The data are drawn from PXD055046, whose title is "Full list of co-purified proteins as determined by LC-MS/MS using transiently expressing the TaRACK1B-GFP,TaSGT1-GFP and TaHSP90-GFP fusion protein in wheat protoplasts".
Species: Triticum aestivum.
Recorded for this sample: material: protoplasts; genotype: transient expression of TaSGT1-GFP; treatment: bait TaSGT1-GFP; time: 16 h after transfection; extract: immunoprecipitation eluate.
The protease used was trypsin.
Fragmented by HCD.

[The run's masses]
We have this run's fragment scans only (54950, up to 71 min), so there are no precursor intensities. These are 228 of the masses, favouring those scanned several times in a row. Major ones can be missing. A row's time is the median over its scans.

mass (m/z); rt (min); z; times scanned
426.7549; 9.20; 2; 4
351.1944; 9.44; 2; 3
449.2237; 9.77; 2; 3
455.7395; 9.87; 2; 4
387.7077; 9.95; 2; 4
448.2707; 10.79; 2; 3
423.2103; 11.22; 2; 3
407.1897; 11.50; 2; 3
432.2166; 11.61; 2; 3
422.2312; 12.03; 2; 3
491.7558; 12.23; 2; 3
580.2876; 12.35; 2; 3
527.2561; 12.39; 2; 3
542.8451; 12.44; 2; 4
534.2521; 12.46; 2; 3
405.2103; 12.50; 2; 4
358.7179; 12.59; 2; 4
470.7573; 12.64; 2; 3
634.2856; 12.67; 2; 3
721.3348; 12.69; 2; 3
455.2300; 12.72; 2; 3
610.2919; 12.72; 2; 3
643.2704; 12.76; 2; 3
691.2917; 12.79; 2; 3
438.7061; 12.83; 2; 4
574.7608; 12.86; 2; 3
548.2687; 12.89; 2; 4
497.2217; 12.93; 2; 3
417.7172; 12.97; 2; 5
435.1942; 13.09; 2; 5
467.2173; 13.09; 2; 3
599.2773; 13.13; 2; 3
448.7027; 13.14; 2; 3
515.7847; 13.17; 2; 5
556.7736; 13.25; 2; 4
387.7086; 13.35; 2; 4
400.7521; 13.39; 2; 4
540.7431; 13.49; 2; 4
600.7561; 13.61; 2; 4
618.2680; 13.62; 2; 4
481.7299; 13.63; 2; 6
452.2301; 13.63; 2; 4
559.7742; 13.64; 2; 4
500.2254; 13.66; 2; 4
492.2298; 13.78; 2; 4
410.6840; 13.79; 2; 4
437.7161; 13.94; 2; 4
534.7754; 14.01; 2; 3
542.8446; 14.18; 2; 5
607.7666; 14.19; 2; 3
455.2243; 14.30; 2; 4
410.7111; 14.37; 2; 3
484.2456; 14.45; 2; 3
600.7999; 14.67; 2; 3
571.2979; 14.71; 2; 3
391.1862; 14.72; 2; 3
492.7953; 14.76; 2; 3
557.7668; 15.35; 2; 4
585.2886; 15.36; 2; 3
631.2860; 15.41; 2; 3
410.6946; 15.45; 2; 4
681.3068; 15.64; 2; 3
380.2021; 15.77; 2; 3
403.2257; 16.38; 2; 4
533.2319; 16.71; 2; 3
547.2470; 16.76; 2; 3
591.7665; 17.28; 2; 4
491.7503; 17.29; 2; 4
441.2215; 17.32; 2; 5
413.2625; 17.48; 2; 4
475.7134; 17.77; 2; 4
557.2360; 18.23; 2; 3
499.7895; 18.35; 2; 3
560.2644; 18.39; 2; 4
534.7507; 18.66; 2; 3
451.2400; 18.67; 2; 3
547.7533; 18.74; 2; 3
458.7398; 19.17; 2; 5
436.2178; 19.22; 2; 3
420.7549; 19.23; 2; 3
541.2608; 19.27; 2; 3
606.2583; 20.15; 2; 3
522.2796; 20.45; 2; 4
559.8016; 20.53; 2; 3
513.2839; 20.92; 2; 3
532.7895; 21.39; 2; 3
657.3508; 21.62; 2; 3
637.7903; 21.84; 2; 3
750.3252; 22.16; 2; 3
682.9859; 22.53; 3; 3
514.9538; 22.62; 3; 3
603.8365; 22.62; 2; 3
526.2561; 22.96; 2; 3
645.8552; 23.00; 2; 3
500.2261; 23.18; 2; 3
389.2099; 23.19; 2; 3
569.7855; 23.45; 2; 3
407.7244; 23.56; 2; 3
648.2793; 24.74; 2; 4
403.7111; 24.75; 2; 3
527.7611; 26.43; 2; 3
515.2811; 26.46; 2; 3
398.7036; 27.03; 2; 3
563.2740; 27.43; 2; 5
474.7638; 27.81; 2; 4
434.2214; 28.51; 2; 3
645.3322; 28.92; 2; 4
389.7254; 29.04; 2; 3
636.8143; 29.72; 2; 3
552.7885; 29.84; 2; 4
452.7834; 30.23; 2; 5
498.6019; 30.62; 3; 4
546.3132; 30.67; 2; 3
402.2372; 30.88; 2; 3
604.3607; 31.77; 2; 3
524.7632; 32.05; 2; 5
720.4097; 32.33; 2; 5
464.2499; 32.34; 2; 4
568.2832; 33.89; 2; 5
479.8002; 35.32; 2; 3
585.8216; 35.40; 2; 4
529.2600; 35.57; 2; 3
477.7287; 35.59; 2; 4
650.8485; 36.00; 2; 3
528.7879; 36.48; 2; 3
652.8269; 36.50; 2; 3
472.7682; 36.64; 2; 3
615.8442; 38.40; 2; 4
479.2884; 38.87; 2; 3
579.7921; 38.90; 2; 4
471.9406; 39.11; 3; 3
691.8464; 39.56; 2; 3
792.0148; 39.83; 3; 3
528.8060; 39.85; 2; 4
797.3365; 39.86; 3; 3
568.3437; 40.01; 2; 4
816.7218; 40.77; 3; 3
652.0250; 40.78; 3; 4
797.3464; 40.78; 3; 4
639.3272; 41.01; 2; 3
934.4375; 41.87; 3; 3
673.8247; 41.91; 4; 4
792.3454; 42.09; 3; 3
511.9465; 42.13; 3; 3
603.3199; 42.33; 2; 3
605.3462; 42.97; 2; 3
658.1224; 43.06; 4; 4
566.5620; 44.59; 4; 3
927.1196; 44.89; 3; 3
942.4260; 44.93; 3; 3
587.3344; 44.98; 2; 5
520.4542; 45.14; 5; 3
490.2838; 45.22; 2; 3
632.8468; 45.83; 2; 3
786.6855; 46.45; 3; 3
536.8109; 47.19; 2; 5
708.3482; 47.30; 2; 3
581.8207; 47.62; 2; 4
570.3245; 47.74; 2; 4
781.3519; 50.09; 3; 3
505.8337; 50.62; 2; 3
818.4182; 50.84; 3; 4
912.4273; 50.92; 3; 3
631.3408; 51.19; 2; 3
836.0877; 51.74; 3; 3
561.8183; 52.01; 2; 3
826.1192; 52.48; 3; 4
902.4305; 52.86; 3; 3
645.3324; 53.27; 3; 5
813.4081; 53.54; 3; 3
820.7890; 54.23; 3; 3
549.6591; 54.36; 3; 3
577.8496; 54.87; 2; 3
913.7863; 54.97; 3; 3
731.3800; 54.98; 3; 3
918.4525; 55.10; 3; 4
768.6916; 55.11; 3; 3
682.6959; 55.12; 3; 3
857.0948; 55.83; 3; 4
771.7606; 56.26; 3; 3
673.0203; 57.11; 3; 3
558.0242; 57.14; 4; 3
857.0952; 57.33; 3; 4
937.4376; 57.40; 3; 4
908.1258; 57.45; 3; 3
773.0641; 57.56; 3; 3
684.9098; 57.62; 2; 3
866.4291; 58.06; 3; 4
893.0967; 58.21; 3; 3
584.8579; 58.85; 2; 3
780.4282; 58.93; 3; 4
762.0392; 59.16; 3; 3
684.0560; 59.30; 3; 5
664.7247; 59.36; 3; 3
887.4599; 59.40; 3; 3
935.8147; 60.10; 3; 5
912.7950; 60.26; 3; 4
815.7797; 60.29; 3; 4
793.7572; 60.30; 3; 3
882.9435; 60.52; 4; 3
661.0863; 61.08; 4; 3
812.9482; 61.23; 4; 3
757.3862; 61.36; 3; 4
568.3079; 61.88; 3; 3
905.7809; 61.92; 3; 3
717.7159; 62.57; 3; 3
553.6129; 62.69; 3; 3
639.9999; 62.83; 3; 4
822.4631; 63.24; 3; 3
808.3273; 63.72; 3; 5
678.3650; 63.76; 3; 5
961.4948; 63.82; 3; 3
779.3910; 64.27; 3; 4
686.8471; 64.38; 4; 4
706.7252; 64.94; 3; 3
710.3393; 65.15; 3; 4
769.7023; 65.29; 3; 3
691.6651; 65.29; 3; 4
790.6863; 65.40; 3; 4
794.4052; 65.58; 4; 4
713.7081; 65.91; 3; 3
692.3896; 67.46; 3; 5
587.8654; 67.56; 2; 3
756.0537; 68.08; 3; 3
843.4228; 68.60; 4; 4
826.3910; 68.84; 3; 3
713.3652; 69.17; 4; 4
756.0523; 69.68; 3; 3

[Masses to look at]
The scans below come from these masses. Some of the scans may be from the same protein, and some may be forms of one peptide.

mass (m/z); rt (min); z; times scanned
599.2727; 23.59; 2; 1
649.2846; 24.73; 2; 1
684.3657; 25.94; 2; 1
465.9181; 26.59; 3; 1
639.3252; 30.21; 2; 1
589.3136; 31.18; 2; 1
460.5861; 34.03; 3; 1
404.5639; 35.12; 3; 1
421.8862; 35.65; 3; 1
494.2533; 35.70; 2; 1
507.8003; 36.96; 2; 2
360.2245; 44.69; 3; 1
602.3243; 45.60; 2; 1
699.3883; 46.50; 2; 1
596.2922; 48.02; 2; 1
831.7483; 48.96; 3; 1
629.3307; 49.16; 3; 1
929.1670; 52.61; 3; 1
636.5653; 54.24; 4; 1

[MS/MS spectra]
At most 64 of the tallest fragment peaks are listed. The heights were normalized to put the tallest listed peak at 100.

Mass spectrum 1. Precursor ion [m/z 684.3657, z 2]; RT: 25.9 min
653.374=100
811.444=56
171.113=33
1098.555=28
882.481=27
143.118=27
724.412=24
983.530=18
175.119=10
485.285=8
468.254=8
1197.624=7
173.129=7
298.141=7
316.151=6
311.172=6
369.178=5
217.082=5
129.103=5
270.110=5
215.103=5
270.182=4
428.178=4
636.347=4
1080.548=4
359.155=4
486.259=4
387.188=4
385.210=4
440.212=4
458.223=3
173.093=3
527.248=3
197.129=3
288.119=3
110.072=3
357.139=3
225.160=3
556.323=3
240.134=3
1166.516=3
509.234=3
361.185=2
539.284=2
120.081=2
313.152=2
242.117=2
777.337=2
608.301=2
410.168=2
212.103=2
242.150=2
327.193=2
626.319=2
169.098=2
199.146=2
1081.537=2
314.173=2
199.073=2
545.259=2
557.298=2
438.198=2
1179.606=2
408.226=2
Rank 1: AVVDTASAPAPAAAR 0.99
Peak labels: 143.12 -> a(2); 169.10 -> int AP; 171.11 -> b(2); 173.09 -> int TA; 175.12 -> y(1); 199.07 -> int DT-H2O; 199.15 -> int VV; 215.10 -> int VD; 217.08 -> int DT; 240.13 -> int APA; 270.11 -> int DTA-H2O; 270.18 -> b(3); 288.12 -> int DTA; 298.14 -> int VDT-H2O; 311.17 -> int APAA; 314.17 -> int VVD; 316.15 -> int VDT; 327.19 -> y(7)^2; 385.21 -> b(4); 387.19 -> int VDTA; 408.23 -> int PAPAA; 485.29 -> y(5); 486.26 -> b(5); 539.28 -> b(6)-H2O; 556.32 -> y(6); 557.30 -> b(6); 626.32 -> b(7)-H2O; 636.35 -> y(7)-NH3; 653.37 -> y(7); 724.41 -> y(8); 811.44 -> y(9); 882.48 -> y(10); 983.53 -> y(11); 1080.55 -> y(12)-H2O; 1081.54 -> y(12)-NH3; 1098.56 -> y(12); 1179.61 -> y(13)-H2O; 1197.62 -> y(13)

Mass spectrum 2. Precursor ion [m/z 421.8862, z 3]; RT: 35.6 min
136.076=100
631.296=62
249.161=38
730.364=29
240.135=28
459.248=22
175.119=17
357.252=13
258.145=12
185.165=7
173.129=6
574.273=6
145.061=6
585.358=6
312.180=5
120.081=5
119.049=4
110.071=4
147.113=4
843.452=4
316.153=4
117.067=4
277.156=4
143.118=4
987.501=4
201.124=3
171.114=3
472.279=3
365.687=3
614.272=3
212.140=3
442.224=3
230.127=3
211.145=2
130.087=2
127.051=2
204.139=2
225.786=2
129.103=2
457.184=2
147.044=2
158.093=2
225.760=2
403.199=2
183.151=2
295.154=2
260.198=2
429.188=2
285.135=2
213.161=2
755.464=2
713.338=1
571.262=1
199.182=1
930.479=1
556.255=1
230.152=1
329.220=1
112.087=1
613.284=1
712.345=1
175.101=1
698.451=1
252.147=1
Rank 1: YIGSLVGDFHR 0.99
Peak labels: 110.07 -> immonium H; 112.09 -> immonium R-NH3; 117.07 -> int GS-CO; 120.08 -> immonium F; 127.05 -> int GS-H2O; 136.08 -> immonium Y; 143.12 -> int IG-CO; 145.06 -> int GS; 158.09 -> y(1)-NH3; 171.11 -> int IG; 173.13 -> int SL-CO; 175.12 -> y(1); 185.17 -> int LV-CO; 201.12 -> int SL; 213.16 -> int LV; 230.13 -> y(3)^2; 240.14 -> int IGS-H2O; 249.16 -> a(2); 258.15 -> int IGS; 277.16 -> b(2); 285.14 -> int FH; 295.15 -> y(2)-NH3; 312.18 -> y(2); 316.15 -> y(5)^2; 365.69 -> y(6)^2; 403.20 -> b(4)-H2O; 442.22 -> y(3)-NH3; 457.18 -> int GDFH; 459.25 -> y(3); 556.26 -> y(4)-H2O; 574.27 -> y(4); 613.28 -> y(5)-H2O; 614.27 -> y(5)-NH3; 631.30 -> y(5); 712.35 -> y(6)-H2O; 713.34 -> y(6)-NH3; 730.36 -> y(6); 843.45 -> y(7); 930.48 -> y(8); 987.50 -> y(9)

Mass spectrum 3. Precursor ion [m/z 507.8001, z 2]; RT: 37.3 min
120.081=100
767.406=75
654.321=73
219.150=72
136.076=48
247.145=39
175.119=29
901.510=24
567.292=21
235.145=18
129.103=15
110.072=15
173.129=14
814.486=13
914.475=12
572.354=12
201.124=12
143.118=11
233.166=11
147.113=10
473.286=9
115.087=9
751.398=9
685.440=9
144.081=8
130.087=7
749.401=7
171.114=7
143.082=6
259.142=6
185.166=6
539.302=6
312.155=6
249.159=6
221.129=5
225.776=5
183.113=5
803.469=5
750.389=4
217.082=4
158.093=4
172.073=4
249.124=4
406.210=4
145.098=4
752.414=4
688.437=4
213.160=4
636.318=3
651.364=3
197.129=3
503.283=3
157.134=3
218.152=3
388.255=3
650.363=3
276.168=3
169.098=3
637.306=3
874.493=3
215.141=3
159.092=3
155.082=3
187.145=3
Rank 1: ISELVNALR 0.98
Peak labels: 158.09 -> y(1)-NH3; 173.13 -> a(2); 175.12 -> y(1); 183.11 -> b(2)-H2O; 201.12 -> b(2); 312.16 -> b(3)-H2O; 473.29 -> y(4); 572.35 -> y(5); 685.44 -> y(6); 814.49 -> y(7); 901.51 -> y(8)

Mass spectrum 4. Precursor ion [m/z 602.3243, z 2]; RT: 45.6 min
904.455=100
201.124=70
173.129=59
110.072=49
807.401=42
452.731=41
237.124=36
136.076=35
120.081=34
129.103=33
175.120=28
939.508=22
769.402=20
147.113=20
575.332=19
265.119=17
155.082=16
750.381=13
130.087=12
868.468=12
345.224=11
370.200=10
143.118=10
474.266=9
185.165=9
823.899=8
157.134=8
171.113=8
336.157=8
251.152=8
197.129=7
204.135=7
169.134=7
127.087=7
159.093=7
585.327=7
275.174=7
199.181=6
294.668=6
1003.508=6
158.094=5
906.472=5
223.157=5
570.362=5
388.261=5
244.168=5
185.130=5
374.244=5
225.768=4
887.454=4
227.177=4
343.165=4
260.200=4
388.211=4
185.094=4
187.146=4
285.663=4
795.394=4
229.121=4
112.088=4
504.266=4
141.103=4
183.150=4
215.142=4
Rank 1: SLVPGFEEGIR 0.99
Peak labels: 112.09 -> immonium R-NH3; 120.08 -> immonium F; 127.09 -> int PG-CO; 143.12 -> int GI-CO; 155.08 -> int PG; 158.09 -> y(1)-NH3; 169.13 -> int VP-CO; 171.11 -> int GI; 173.13 -> a(2); 175.12 -> y(1); 197.13 -> int VP; 201.12 -> b(2); 345.22 -> y(3); 452.73 -> y(8)^2; 474.27 -> y(4); 750.38 -> y(6); 807.40 -> y(7); 904.46 -> y(8)
Another precursor seems to contribute: HIHLSLVANPSHLEAVDPVVAGK (4+), giving 147.11 -> y(1); 204.14 -> y(2); 251.15 -> b(2); 275.17 -> y(3); 374.24 -> y(4); 388.21 -> b(3); 570.36 -> y(6)

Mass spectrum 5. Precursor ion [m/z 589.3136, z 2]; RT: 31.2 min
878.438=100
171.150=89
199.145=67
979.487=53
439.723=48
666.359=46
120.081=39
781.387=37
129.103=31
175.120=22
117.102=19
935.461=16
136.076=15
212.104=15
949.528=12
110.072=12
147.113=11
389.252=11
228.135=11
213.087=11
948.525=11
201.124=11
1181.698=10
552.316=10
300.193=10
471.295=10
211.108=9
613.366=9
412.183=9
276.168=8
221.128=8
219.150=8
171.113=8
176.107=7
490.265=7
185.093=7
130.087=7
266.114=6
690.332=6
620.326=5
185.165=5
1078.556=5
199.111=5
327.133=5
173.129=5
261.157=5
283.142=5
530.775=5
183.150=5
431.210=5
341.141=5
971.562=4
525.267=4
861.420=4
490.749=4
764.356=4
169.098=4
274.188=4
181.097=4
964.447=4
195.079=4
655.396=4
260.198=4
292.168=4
Rank 1: VVTPDNYITR 0.99
Peak labels: 136.08 -> immonium Y; 171.15 -> a(2); 173.13 -> int VT-CO; 175.12 -> y(1); 185.09 -> int PD-CO; 199.15 -> b(2); 201.12 -> int VT; 213.09 -> int PD; 276.17 -> y(2); 300.19 -> b(3); 327.13 -> int PDN; 389.25 -> y(3); 431.21 -> y(7)-NH3^2; 439.72 -> y(7)^2; 530.78 -> y(9)-H2O^2; 552.32 -> y(4); 666.36 -> y(5); 764.36 -> y(6)-NH3; 781.39 -> y(6); 861.42 -> y(7)-NH3; 878.44 -> y(7); 979.49 -> y(8); 1078.56 -> y(9)

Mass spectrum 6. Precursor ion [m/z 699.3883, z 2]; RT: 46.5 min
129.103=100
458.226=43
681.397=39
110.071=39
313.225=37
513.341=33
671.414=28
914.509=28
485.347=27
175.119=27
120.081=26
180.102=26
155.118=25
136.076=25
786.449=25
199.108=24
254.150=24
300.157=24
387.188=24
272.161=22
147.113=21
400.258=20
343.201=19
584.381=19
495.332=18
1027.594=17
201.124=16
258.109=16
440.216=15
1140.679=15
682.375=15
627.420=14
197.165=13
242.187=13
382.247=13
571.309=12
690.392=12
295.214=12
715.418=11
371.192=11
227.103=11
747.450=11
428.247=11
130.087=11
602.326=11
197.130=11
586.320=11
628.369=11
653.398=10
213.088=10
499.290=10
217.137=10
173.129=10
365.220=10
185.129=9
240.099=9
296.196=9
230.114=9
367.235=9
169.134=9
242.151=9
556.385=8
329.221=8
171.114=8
Rank 1: QELLQAIQVAER 0.95
Peak labels: 175.12 -> y(1); 230.11 -> a(2); 240.10 -> b(2)-H2O; 258.11 -> b(2); 343.20 -> a(3); 371.19 -> b(3); 602.33 -> y(5); 690.39 -> precursor-H2O^2; 715.42 -> y(6); 786.45 -> y(7); 914.51 -> y(8); 1027.59 -> y(9); 1140.68 -> y(10)

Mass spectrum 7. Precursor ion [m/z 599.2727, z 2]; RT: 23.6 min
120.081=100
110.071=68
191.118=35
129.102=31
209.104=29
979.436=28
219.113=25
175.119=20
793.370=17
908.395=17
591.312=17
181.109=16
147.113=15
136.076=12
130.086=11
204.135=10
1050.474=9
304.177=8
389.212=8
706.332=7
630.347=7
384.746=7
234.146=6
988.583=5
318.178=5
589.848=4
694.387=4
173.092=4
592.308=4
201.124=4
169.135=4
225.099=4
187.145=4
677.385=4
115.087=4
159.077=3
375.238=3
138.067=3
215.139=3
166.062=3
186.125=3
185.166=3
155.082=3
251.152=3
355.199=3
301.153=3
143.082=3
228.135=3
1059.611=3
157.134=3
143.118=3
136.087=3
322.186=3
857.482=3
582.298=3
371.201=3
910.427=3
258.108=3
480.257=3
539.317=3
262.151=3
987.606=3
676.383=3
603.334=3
Rank 1: FAADSDSELSR 0.99
Peak labels: 115.09 -> int AA-CO; 120.08 -> immonium F; 143.08 -> int AA; 175.12 -> y(1); 191.12 -> a(2); 201.12 -> int LS; 219.11 -> b(2); 258.11 -> int AAD; 262.15 -> y(2); 375.24 -> y(3); 591.31 -> y(5); 706.33 -> y(6); 793.37 -> y(7); 908.40 -> y(8); 979.44 -> y(9); 1050.47 -> y(10)
Another precursor seems to contribute: HALGTITIANGK (2+), giving 147.11 -> y(1); 204.14 -> y(2); 209.10 -> b(2); 318.18 -> y(3); 322.19 -> b(3); 389.21 -> y(4); 480.26 -> b(5); 694.39 -> b(7)

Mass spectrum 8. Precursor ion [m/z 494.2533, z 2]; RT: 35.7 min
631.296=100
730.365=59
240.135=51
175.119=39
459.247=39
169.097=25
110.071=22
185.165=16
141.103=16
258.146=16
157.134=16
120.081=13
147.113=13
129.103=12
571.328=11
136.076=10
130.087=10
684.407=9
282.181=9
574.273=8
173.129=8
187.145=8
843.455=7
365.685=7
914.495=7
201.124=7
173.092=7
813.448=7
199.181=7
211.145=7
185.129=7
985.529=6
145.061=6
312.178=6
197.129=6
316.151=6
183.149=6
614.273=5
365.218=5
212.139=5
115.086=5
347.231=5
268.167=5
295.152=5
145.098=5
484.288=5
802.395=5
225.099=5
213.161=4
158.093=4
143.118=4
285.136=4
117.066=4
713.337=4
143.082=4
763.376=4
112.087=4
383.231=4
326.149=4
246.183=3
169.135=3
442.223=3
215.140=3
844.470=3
Relative to scan 2, the neutral mass is about 276.14 Da lighter. The peaks in common include scan 2's y(2), y(3), y(4), y(5), y(5)^2, y(6), y(6)^2 and y(7).
Rank 1: GSLVGDFHR 0.99
Peak labels: 110.07 -> immonium H; 112.09 -> immonium R-NH3; 117.07 -> a(2); 120.08 -> immonium F; 145.06 -> b(2); 158.09 -> y(1)-NH3; 173.13 -> int SL-CO; 175.12 -> y(1); 185.17 -> int LV-CO; 201.12 -> int SL; 213.16 -> int LV; 240.14 -> b(3)-H2O; 258.15 -> b(3); 285.14 -> int FH; 295.15 -> y(2)-NH3; 312.18 -> y(2); 316.15 -> y(5)^2; 365.69 -> y(6)^2; 442.22 -> y(3)-NH3; 459.25 -> y(3); 574.27 -> y(4); 614.27 -> y(5)-NH3; 631.30 -> y(5); 713.34 -> y(6)-NH3; 730.37 -> y(6); 843.46 -> y(7)

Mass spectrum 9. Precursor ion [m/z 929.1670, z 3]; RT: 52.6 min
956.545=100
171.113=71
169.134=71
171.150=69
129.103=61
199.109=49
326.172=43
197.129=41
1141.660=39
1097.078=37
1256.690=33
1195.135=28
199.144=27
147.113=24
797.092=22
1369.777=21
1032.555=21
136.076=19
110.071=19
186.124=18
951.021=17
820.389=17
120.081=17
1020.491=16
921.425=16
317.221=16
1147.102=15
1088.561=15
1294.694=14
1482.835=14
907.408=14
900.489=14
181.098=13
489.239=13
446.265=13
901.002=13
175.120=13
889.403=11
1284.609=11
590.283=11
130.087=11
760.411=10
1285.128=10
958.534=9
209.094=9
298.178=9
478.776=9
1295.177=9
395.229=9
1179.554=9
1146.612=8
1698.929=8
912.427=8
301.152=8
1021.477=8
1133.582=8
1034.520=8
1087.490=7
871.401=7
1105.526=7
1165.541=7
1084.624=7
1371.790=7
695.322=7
Rank 1: VVPTPVEYTTSEIIDGKPVNTVEGLK 0.99
Peak labels: 129.10 -> y(1)-H2O; 130.09 -> y(1)-NH3; 136.08 -> immonium Y; 147.11 -> y(1); 169.13 -> int VP-CO; 171.11 -> int GL; 171.15 -> a(2); 181.10 -> int PT-H2O; 186.12 -> int GK; 197.13 -> int VP; 199.11 -> int PT; 199.14 -> b(2); 298.18 -> int VPT; 301.15 -> int DGK; 317.22 -> y(3); 326.17 -> int PVE; 395.23 -> int VPTP; 446.27 -> y(4); 478.78 -> y(9)^2; 489.24 -> int PVEY; 590.28 -> int PVEYT; 760.41 -> y(7); 900.49 -> y(17)^2; 951.02 -> y(18)^2; 956.55 -> y(9); 1032.56 -> y(19)^2; 1084.62 -> y(10); 1088.56 -> y(20)-NH3^2; 1097.08 -> y(20)^2; 1141.66 -> y(11); 1146.61 -> y(21)^2; 1195.14 -> y(22)^2; 1256.69 -> y(12); 1369.78 -> y(13); 1482.84 -> y(14); 1698.93 -> y(16)

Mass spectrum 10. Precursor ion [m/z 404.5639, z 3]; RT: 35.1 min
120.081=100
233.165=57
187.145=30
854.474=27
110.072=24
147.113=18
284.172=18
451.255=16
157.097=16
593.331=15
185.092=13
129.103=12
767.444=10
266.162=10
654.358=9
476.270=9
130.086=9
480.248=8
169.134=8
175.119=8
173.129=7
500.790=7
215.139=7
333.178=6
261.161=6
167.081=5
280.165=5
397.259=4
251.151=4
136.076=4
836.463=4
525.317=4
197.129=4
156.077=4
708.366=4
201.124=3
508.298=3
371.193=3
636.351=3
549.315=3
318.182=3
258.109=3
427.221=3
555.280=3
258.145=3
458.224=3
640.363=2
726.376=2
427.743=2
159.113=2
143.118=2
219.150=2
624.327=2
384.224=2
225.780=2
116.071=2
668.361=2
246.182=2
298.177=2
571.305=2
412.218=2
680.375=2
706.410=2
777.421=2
Rank 1: FIPSLEQLHK 0.99
Peak labels: 110.07 -> immonium H; 120.08 -> immonium F; 129.10 -> y(1)-H2O; 130.09 -> y(1)-NH3; 147.11 -> y(1); 157.10 -> int PS-CO; 167.08 -> int PS-H2O; 173.13 -> int SL-CO; 185.09 -> int PS; 201.12 -> int SL; 233.17 -> a(2); 251.15 -> int LH; 258.11 -> int EQ; 261.16 -> b(2); 266.16 -> y(2)-H2O; 280.17 -> int IPS-H2O; 284.17 -> y(2); 298.18 -> int IPS; 371.19 -> int LEQ; 384.22 -> y(6)^2; 397.26 -> y(3); 427.22 -> int PSLE; 427.74 -> y(7)^2; 458.22 -> int SLEQ; 476.27 -> y(8)^2; 508.30 -> y(4)-NH3; 525.32 -> y(4); 555.28 -> int PSLEQ; 636.35 -> y(5)-H2O; 654.36 -> y(5); 668.36 -> int PSLEQL; 767.44 -> y(6); 836.46 -> y(7)-H2O; 854.47 -> y(7)

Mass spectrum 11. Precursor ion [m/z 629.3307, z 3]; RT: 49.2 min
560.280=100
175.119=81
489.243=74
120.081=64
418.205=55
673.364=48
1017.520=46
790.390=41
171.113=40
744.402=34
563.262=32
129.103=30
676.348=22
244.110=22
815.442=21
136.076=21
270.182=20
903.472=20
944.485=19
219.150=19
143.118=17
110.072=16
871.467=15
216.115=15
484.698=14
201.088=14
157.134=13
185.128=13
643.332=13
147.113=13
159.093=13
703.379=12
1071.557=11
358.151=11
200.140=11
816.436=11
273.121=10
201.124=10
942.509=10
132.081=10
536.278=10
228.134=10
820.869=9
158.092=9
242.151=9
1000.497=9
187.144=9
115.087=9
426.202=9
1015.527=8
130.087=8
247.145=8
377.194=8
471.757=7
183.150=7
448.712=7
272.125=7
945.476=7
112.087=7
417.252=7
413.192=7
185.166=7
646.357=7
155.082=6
Rank 1: LRRMDQAEAAAAALDGAR 0.65
Peak labels: 112.09 -> immonium R-NH3; 158.09 -> y(1)-NH3; 175.12 -> y(1); 272.13 -> int AEA; 418.21 -> y(4); 536.28 -> b(9)^2; 673.36 -> y(7); 744.40 -> y(8); 815.44 -> y(9); 871.47 -> b(7); 1000.50 -> b(8); 1015.53 -> y(11); 1071.56 -> b(9)

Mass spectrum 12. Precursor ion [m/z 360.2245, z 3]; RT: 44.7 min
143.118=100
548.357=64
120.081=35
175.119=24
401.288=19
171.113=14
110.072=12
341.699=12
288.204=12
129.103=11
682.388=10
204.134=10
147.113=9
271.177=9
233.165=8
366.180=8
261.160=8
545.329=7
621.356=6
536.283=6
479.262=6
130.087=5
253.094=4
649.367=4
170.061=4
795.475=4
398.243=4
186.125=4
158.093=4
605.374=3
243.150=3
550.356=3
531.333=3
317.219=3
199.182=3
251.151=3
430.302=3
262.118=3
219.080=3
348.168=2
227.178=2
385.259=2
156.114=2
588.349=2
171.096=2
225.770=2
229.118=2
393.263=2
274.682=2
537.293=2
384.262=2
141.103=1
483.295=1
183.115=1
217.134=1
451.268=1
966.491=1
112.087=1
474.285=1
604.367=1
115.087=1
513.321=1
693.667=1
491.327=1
Rank 1: LGIIHDLLGK 0.99
Peak labels: 110.07 -> immonium H; 129.10 -> y(1)-H2O; 130.09 -> y(1)-NH3; 143.12 -> a(2); 147.11 -> y(1); 171.11 -> b(2); 186.13 -> y(2)-H2O; 199.18 -> int II-CO; 204.13 -> y(2); 227.18 -> int II; 229.12 -> int DL; 251.15 -> int IH; 253.09 -> int HD; 317.22 -> y(3); 341.70 -> y(6)^2; 366.18 -> int IHD; 398.24 -> y(7)^2; 430.30 -> y(4); 474.29 -> y(9)-H2O^2; 479.26 -> int IIHD; 483.30 -> y(9)^2; 545.33 -> y(5); 649.37 -> b(6); 682.39 -> y(6); 795.48 -> y(7)

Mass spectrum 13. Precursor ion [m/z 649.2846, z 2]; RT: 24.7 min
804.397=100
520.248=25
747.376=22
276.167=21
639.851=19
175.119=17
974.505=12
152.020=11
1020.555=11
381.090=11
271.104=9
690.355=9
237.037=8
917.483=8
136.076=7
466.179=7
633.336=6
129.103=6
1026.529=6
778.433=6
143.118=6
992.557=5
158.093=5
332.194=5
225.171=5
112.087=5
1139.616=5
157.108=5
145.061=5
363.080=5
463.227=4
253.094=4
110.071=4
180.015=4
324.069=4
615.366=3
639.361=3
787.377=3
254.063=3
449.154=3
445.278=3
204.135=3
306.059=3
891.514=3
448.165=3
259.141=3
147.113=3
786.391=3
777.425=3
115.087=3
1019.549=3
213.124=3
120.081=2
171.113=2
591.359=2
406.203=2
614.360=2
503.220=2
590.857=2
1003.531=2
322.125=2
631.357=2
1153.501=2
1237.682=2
Rank 1: RDM(ox)SGGGTGMAGGK 0.60; else RDMSGGGTGM(ox)AGGK 0.05
Localization is not certain.
Peak labels under the best match: 112.09 -> immonium R-NH3; 129.10 -> y(1)-H2O; 147.11 -> y(1); 204.14 -> y(2); 332.19 -> y(4); 463.23 -> y(5); 520.25 -> y(6)

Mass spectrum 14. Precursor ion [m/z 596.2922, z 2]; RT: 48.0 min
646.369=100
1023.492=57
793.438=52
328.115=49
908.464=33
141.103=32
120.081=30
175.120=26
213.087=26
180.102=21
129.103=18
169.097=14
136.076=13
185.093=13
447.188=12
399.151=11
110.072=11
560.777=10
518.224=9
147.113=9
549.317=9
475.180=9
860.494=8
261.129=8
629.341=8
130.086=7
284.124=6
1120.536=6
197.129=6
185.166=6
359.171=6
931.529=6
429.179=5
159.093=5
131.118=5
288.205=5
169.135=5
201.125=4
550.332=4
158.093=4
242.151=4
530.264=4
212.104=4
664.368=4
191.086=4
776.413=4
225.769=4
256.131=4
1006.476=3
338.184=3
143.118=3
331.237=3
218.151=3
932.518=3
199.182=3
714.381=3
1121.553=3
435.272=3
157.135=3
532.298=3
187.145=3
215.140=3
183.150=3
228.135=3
Rank 1: APDDFPNFIR 0.99
Peak labels: 120.08 -> immonium F; 141.10 -> a(2); 158.09 -> y(1)-NH3; 169.10 -> b(2); 175.12 -> y(1); 185.09 -> int PD-CO; 212.10 -> int PN; 213.09 -> int PD; 256.13 -> a(3); 284.12 -> b(3); 288.21 -> y(2); 328.12 -> int PDD; 359.17 -> int FPN; 399.15 -> b(4); 435.27 -> y(3); 475.18 -> int PDDF; 549.32 -> y(4); 560.78 -> y(9)^2; 629.34 -> y(5)-NH3; 646.37 -> y(5); 776.41 -> y(6)-NH3; 793.44 -> y(6); 908.46 -> y(7); 1023.49 -> y(8); 1120.54 -> y(9)

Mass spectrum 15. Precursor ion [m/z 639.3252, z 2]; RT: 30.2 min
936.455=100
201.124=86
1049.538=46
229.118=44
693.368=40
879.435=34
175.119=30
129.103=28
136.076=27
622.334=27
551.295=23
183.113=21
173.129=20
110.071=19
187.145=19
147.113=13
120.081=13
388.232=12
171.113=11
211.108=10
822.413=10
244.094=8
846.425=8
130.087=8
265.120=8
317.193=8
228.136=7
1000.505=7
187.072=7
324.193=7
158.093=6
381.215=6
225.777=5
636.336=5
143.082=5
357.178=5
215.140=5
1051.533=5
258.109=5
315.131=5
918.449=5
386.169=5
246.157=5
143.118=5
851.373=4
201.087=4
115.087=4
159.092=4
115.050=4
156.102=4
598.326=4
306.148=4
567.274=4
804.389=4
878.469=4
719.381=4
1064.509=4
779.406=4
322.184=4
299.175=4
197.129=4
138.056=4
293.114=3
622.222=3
Rank 1: EVLGGEAAYAAAR 0.99
Peak labels: 115.05 -> int GG; 115.09 -> int AA-CO; 136.08 -> immonium Y; 143.08 -> int AA; 143.12 -> int LG-CO; 158.09 -> y(1)-NH3; 171.11 -> int LG; 175.12 -> y(1); 187.07 -> int GE; 201.09 -> int EA; 201.12 -> a(2); 211.11 -> b(2)-H2O; 228.14 -> int LGG; 229.12 -> b(2); 244.09 -> int GGE; 246.16 -> y(2); 258.11 -> int GEA; 306.15 -> int AAY; 315.13 -> int GGEA; 317.19 -> y(3); 324.19 -> b(3)-H2O; 357.18 -> int LGGE; 381.22 -> b(4)-H2O; 388.23 -> y(4); 551.30 -> y(5); 567.27 -> b(6)-H2O; 622.33 -> y(6); 693.37 -> y(7); 822.41 -> y(8); 879.44 -> y(9); 918.45 -> y(10)-H2O; 936.46 -> y(10); 1049.54 -> y(11)

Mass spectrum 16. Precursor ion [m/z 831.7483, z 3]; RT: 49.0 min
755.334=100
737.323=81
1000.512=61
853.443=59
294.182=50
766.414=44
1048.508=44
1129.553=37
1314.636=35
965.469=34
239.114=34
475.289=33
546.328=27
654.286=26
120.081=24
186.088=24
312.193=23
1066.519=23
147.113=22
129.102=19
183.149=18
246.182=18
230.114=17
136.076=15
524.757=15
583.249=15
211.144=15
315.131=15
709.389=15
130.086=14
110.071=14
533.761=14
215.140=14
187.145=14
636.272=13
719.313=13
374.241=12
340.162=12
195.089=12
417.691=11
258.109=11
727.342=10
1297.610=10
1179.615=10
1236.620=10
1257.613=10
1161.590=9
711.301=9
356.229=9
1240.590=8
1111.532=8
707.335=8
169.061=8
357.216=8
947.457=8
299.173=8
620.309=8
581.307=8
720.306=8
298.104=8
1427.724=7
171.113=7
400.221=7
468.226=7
Rank 1: THTQDATPLTLGQEFSGYATQVK 0.99
Peak labels: 110.07 -> immonium H; 120.08 -> immonium F; 129.10 -> y(1)-H2O; 130.09 -> y(1)-NH3; 136.08 -> immonium Y; 147.11 -> y(1); 171.11 -> int LG; 183.15 -> int PL-CO; 186.09 -> int GQ; 187.15 -> int LT-CO; 211.14 -> int PL; 215.14 -> int LT; 230.11 -> int TQ; 239.11 -> b(2); 246.18 -> y(2); 258.11 -> int QE; 294.18 -> int TPL-H2O; 299.17 -> int LGQ; 312.19 -> int TPL; 315.13 -> int QDA; 340.16 -> b(3); 356.23 -> y(3)-H2O; 357.22 -> y(3)-NH3; 374.24 -> y(3); 400.22 -> int TLGQ; 417.69 -> b(8)-H2O^2; 468.23 -> b(4); 475.29 -> y(4); 524.76 -> b(10)-H2O^2; 533.76 -> b(10)^2; 546.33 -> y(5); 583.25 -> b(5); 620.31 -> y(11)-H2O^2; 636.27 -> b(6)-H2O; 654.29 -> b(6); 709.39 -> y(6); 727.34 -> a(7); 737.32 -> b(7)-H2O; 755.33 -> b(7); 766.41 -> y(7); 853.44 -> y(8); 947.46 -> b(9)-H2O; 965.47 -> b(9); 1000.51 -> y(9); 1048.51 -> b(10)-H2O; 1066.52 -> b(10); 1129.55 -> y(10); 1161.59 -> b(11)-H2O; 1236.62 -> b(12); 1240.59 -> y(11)-NH3; 1257.61 -> y(11); 1297.61 -> y(12)-NH3; 1314.64 -> y(12); 1427.72 -> y(13)

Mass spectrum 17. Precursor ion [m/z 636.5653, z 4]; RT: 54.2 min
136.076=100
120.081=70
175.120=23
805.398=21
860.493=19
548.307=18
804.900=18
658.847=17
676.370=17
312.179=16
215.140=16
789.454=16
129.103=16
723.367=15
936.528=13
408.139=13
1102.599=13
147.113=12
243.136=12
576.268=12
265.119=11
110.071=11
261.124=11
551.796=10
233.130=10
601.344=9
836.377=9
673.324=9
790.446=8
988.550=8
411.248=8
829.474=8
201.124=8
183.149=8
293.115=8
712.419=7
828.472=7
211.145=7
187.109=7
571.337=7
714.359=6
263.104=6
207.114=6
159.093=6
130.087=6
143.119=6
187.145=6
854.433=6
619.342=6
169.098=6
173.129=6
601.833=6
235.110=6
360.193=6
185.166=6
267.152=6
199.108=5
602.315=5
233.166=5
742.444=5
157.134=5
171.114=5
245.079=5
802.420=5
Rank 1: LEFDAPYVYEDVNQAIQHVHR 0.99
Peak labels: 110.07 -> immonium H; 120.08 -> immonium F; 136.08 -> immonium Y; 169.10 -> int AP; 175.12 -> y(1); 215.14 -> a(2); 233.13 -> int PY-CO; 235.11 -> int FD-CO; 243.14 -> b(2); 245.08 -> int ED; 261.12 -> int PY; 263.10 -> int FD; 265.12 -> int YE-CO; 293.12 -> int YE; 312.18 -> y(2); 360.19 -> int PYV; 408.14 -> int YED; 411.25 -> y(3); 548.31 -> y(4); 551.80 -> y(9)^2; 576.27 -> b(5); 658.85 -> y(11)^2; 673.32 -> b(6); 676.37 -> y(5); 714.36 -> y(12)-H2O^2; 723.37 -> y(12)^2; 789.45 -> y(6); 804.90 -> y(13)^2; 805.40 -> y(13)^2 13C; 836.38 -> b(7); 854.43 -> y(14)^2; 860.49 -> y(7); 988.55 -> y(8); 1102.60 -> y(9)

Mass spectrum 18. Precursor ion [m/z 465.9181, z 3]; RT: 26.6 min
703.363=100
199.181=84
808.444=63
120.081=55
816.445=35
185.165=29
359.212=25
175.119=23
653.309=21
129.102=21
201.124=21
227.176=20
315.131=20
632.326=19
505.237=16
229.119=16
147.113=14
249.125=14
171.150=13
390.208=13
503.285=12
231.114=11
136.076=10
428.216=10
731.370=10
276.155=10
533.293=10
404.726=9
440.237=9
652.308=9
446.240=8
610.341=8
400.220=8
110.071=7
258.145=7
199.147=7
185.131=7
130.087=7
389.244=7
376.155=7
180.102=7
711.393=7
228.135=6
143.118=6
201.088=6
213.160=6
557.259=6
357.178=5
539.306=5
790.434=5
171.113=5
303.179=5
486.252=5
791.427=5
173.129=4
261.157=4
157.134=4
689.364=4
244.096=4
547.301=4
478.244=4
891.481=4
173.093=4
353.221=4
Rank 1: VLDIM(ox)PTAVHQR 0.99
Peak labels: 110.07 -> immonium H; 175.12 -> y(1); 185.17 -> a(2); 213.16 -> b(2); 303.18 -> y(2); 376.16 -> int DIM(ox); 404.73 -> y(7)^2; 440.24 -> y(3); 478.24 -> y(8)^2; 539.31 -> y(4); 610.34 -> y(5); 711.39 -> y(6); 790.43 -> y(7)-H2O; 808.44 -> y(7); 891.48 -> y(8)-CH4SO

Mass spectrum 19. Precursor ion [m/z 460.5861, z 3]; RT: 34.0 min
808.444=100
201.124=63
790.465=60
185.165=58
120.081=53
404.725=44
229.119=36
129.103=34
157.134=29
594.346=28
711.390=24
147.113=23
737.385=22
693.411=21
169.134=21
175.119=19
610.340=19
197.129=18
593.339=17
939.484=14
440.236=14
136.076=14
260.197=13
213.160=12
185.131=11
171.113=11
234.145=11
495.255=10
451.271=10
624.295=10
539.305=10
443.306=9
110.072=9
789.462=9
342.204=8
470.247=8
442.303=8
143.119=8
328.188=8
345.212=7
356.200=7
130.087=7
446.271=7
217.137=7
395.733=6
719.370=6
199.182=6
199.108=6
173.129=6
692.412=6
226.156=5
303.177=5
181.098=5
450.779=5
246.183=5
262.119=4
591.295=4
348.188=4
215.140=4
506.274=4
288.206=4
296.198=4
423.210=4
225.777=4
Relative to scan 18, the neutral mass is about 16.00 Da lighter. Recurring here: that scan's y(1), y(2), y(3), y(4), y(5), y(6), y(7) and y(7)^2. Shifted by that mass, divided by the ion's charge: scan 18's y(8)^2 to 470.25.
Rank 1: VLDIMPTAVHQR 0.99
Peak labels: 110.07 -> immonium H; 175.12 -> y(1); 185.17 -> a(2); 213.16 -> b(2); 303.18 -> y(2); 328.19 -> b(3); 342.20 -> int LDI; 356.20 -> y(6)^2; 404.73 -> y(7)^2; 423.21 -> y(3)-NH3; 440.24 -> y(3); 470.25 -> y(8)^2; 506.27 -> int PTAVH; 539.31 -> y(4); 610.34 -> y(5); 711.39 -> y(6); 808.44 -> y(7); 939.48 -> y(8)

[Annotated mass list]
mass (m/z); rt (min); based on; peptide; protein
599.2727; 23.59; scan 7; FAADSDSELSR; Quinolinate synthase, chloroplastic (A0A3B6MLY9)
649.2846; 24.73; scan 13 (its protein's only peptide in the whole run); RDM(ox)SGGGTGMAGGK (uncertain); EngB-type G domain-containing protein (A0A3B6KPR9), if the peptide is right (rests on one peptide)
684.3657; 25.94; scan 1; AVVDTASAPAPAAAR; FBP
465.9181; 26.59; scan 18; VLDIM(ox)PTAVHQR; FBP
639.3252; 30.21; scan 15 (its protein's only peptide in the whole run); EVLGGEAAYAAAR; Uncharacterized protein (A0A9R1ICQ3) (rests on one peptide)
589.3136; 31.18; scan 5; VVTPDNYITR; peptidylprolyl isomerase (A0A7H4LGI7)
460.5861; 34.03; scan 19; VLDIMPTAVHQR; FBP
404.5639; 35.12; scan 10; FIPSLEQLHK; fumarate hydratase (A0A9R1GK83)
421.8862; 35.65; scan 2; YIGSLVGDFHR; FBP
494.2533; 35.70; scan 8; GSLVGDFHR; FBP
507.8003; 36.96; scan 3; ISELVNALR; Quinolinate synthase, chloroplastic (A0A3B6MLY9)
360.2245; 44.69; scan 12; LGIIHDLLGK; Uncharacterized protein (A0A3B6LMF6)
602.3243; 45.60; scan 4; SLVPGFEEGIR; peptidylprolyl isomerase (A0A7H4LGI7)
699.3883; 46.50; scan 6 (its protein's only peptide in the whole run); QELLQAIQVAER; 3-methyl-2-oxobutanoate dehydrogenase (2-methylpropanoyl-transferring) (A0A9R1HFT2) (rests on one peptide)
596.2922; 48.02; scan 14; APDDFPNFIR; peptidylprolyl isomerase (A0A7H4LGI7)
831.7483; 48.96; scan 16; THTQDATPLTLGQEFSGYATQVK; fumarate hydratase (A0A9R1GK83)
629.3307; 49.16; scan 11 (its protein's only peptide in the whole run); LRRMDQAEAAAAALDGAR (uncertain); Uncharacterized protein (A0A3B6PHY1), if the peptide is right (rests on one peptide)
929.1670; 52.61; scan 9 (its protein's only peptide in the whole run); VVPTPVEYTTSEIIDGKPVNTVEGLK; Fe2OG dioxygenase domain-containing protein (A0A3B6JKJ8) (rests on one peptide)
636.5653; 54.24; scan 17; LEFDAPYVYEDVNQAIQHVHR; Uncharacterized protein (A0A3B6LMF6)

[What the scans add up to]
- Scans 1, 2, 8, 18 and 19: 4 peptides of Fructose-1,6-bisphosphatase, chloroplastic (FBP, P09195). These scans cover residues 52-66, 319-329 and 377-388 of its 409 residues.
- Scans 3 and 7: 2 peptides of Quinolinate synthase, chloroplastic (LOC123120013, A0A3B6MLY9). These scans cover residues 142-152 and 253-261 of its 718 residues.
- Scans 4, 5 and 14: 3 peptides of peptidylprolyl isomerase (CAMPLR22A2D_LOCUS2335, A0A7H4LGI7). These scans cover residues 102-111, 118-127 and 182-192 of its 250 residues.
- Scans 10 and 16: 2 peptides of fumarate hydratase (CFC21_052167, A0A9R1GK83). These scans cover residues 190-199 and 217-239 of its 494 residues.
- Scans 12 and 17: 2 peptides of Uncharacterized protein (LOC123112066, A0A3B6LMF6). These scans cover residues 270-290 and 468-477 of its 581 residues.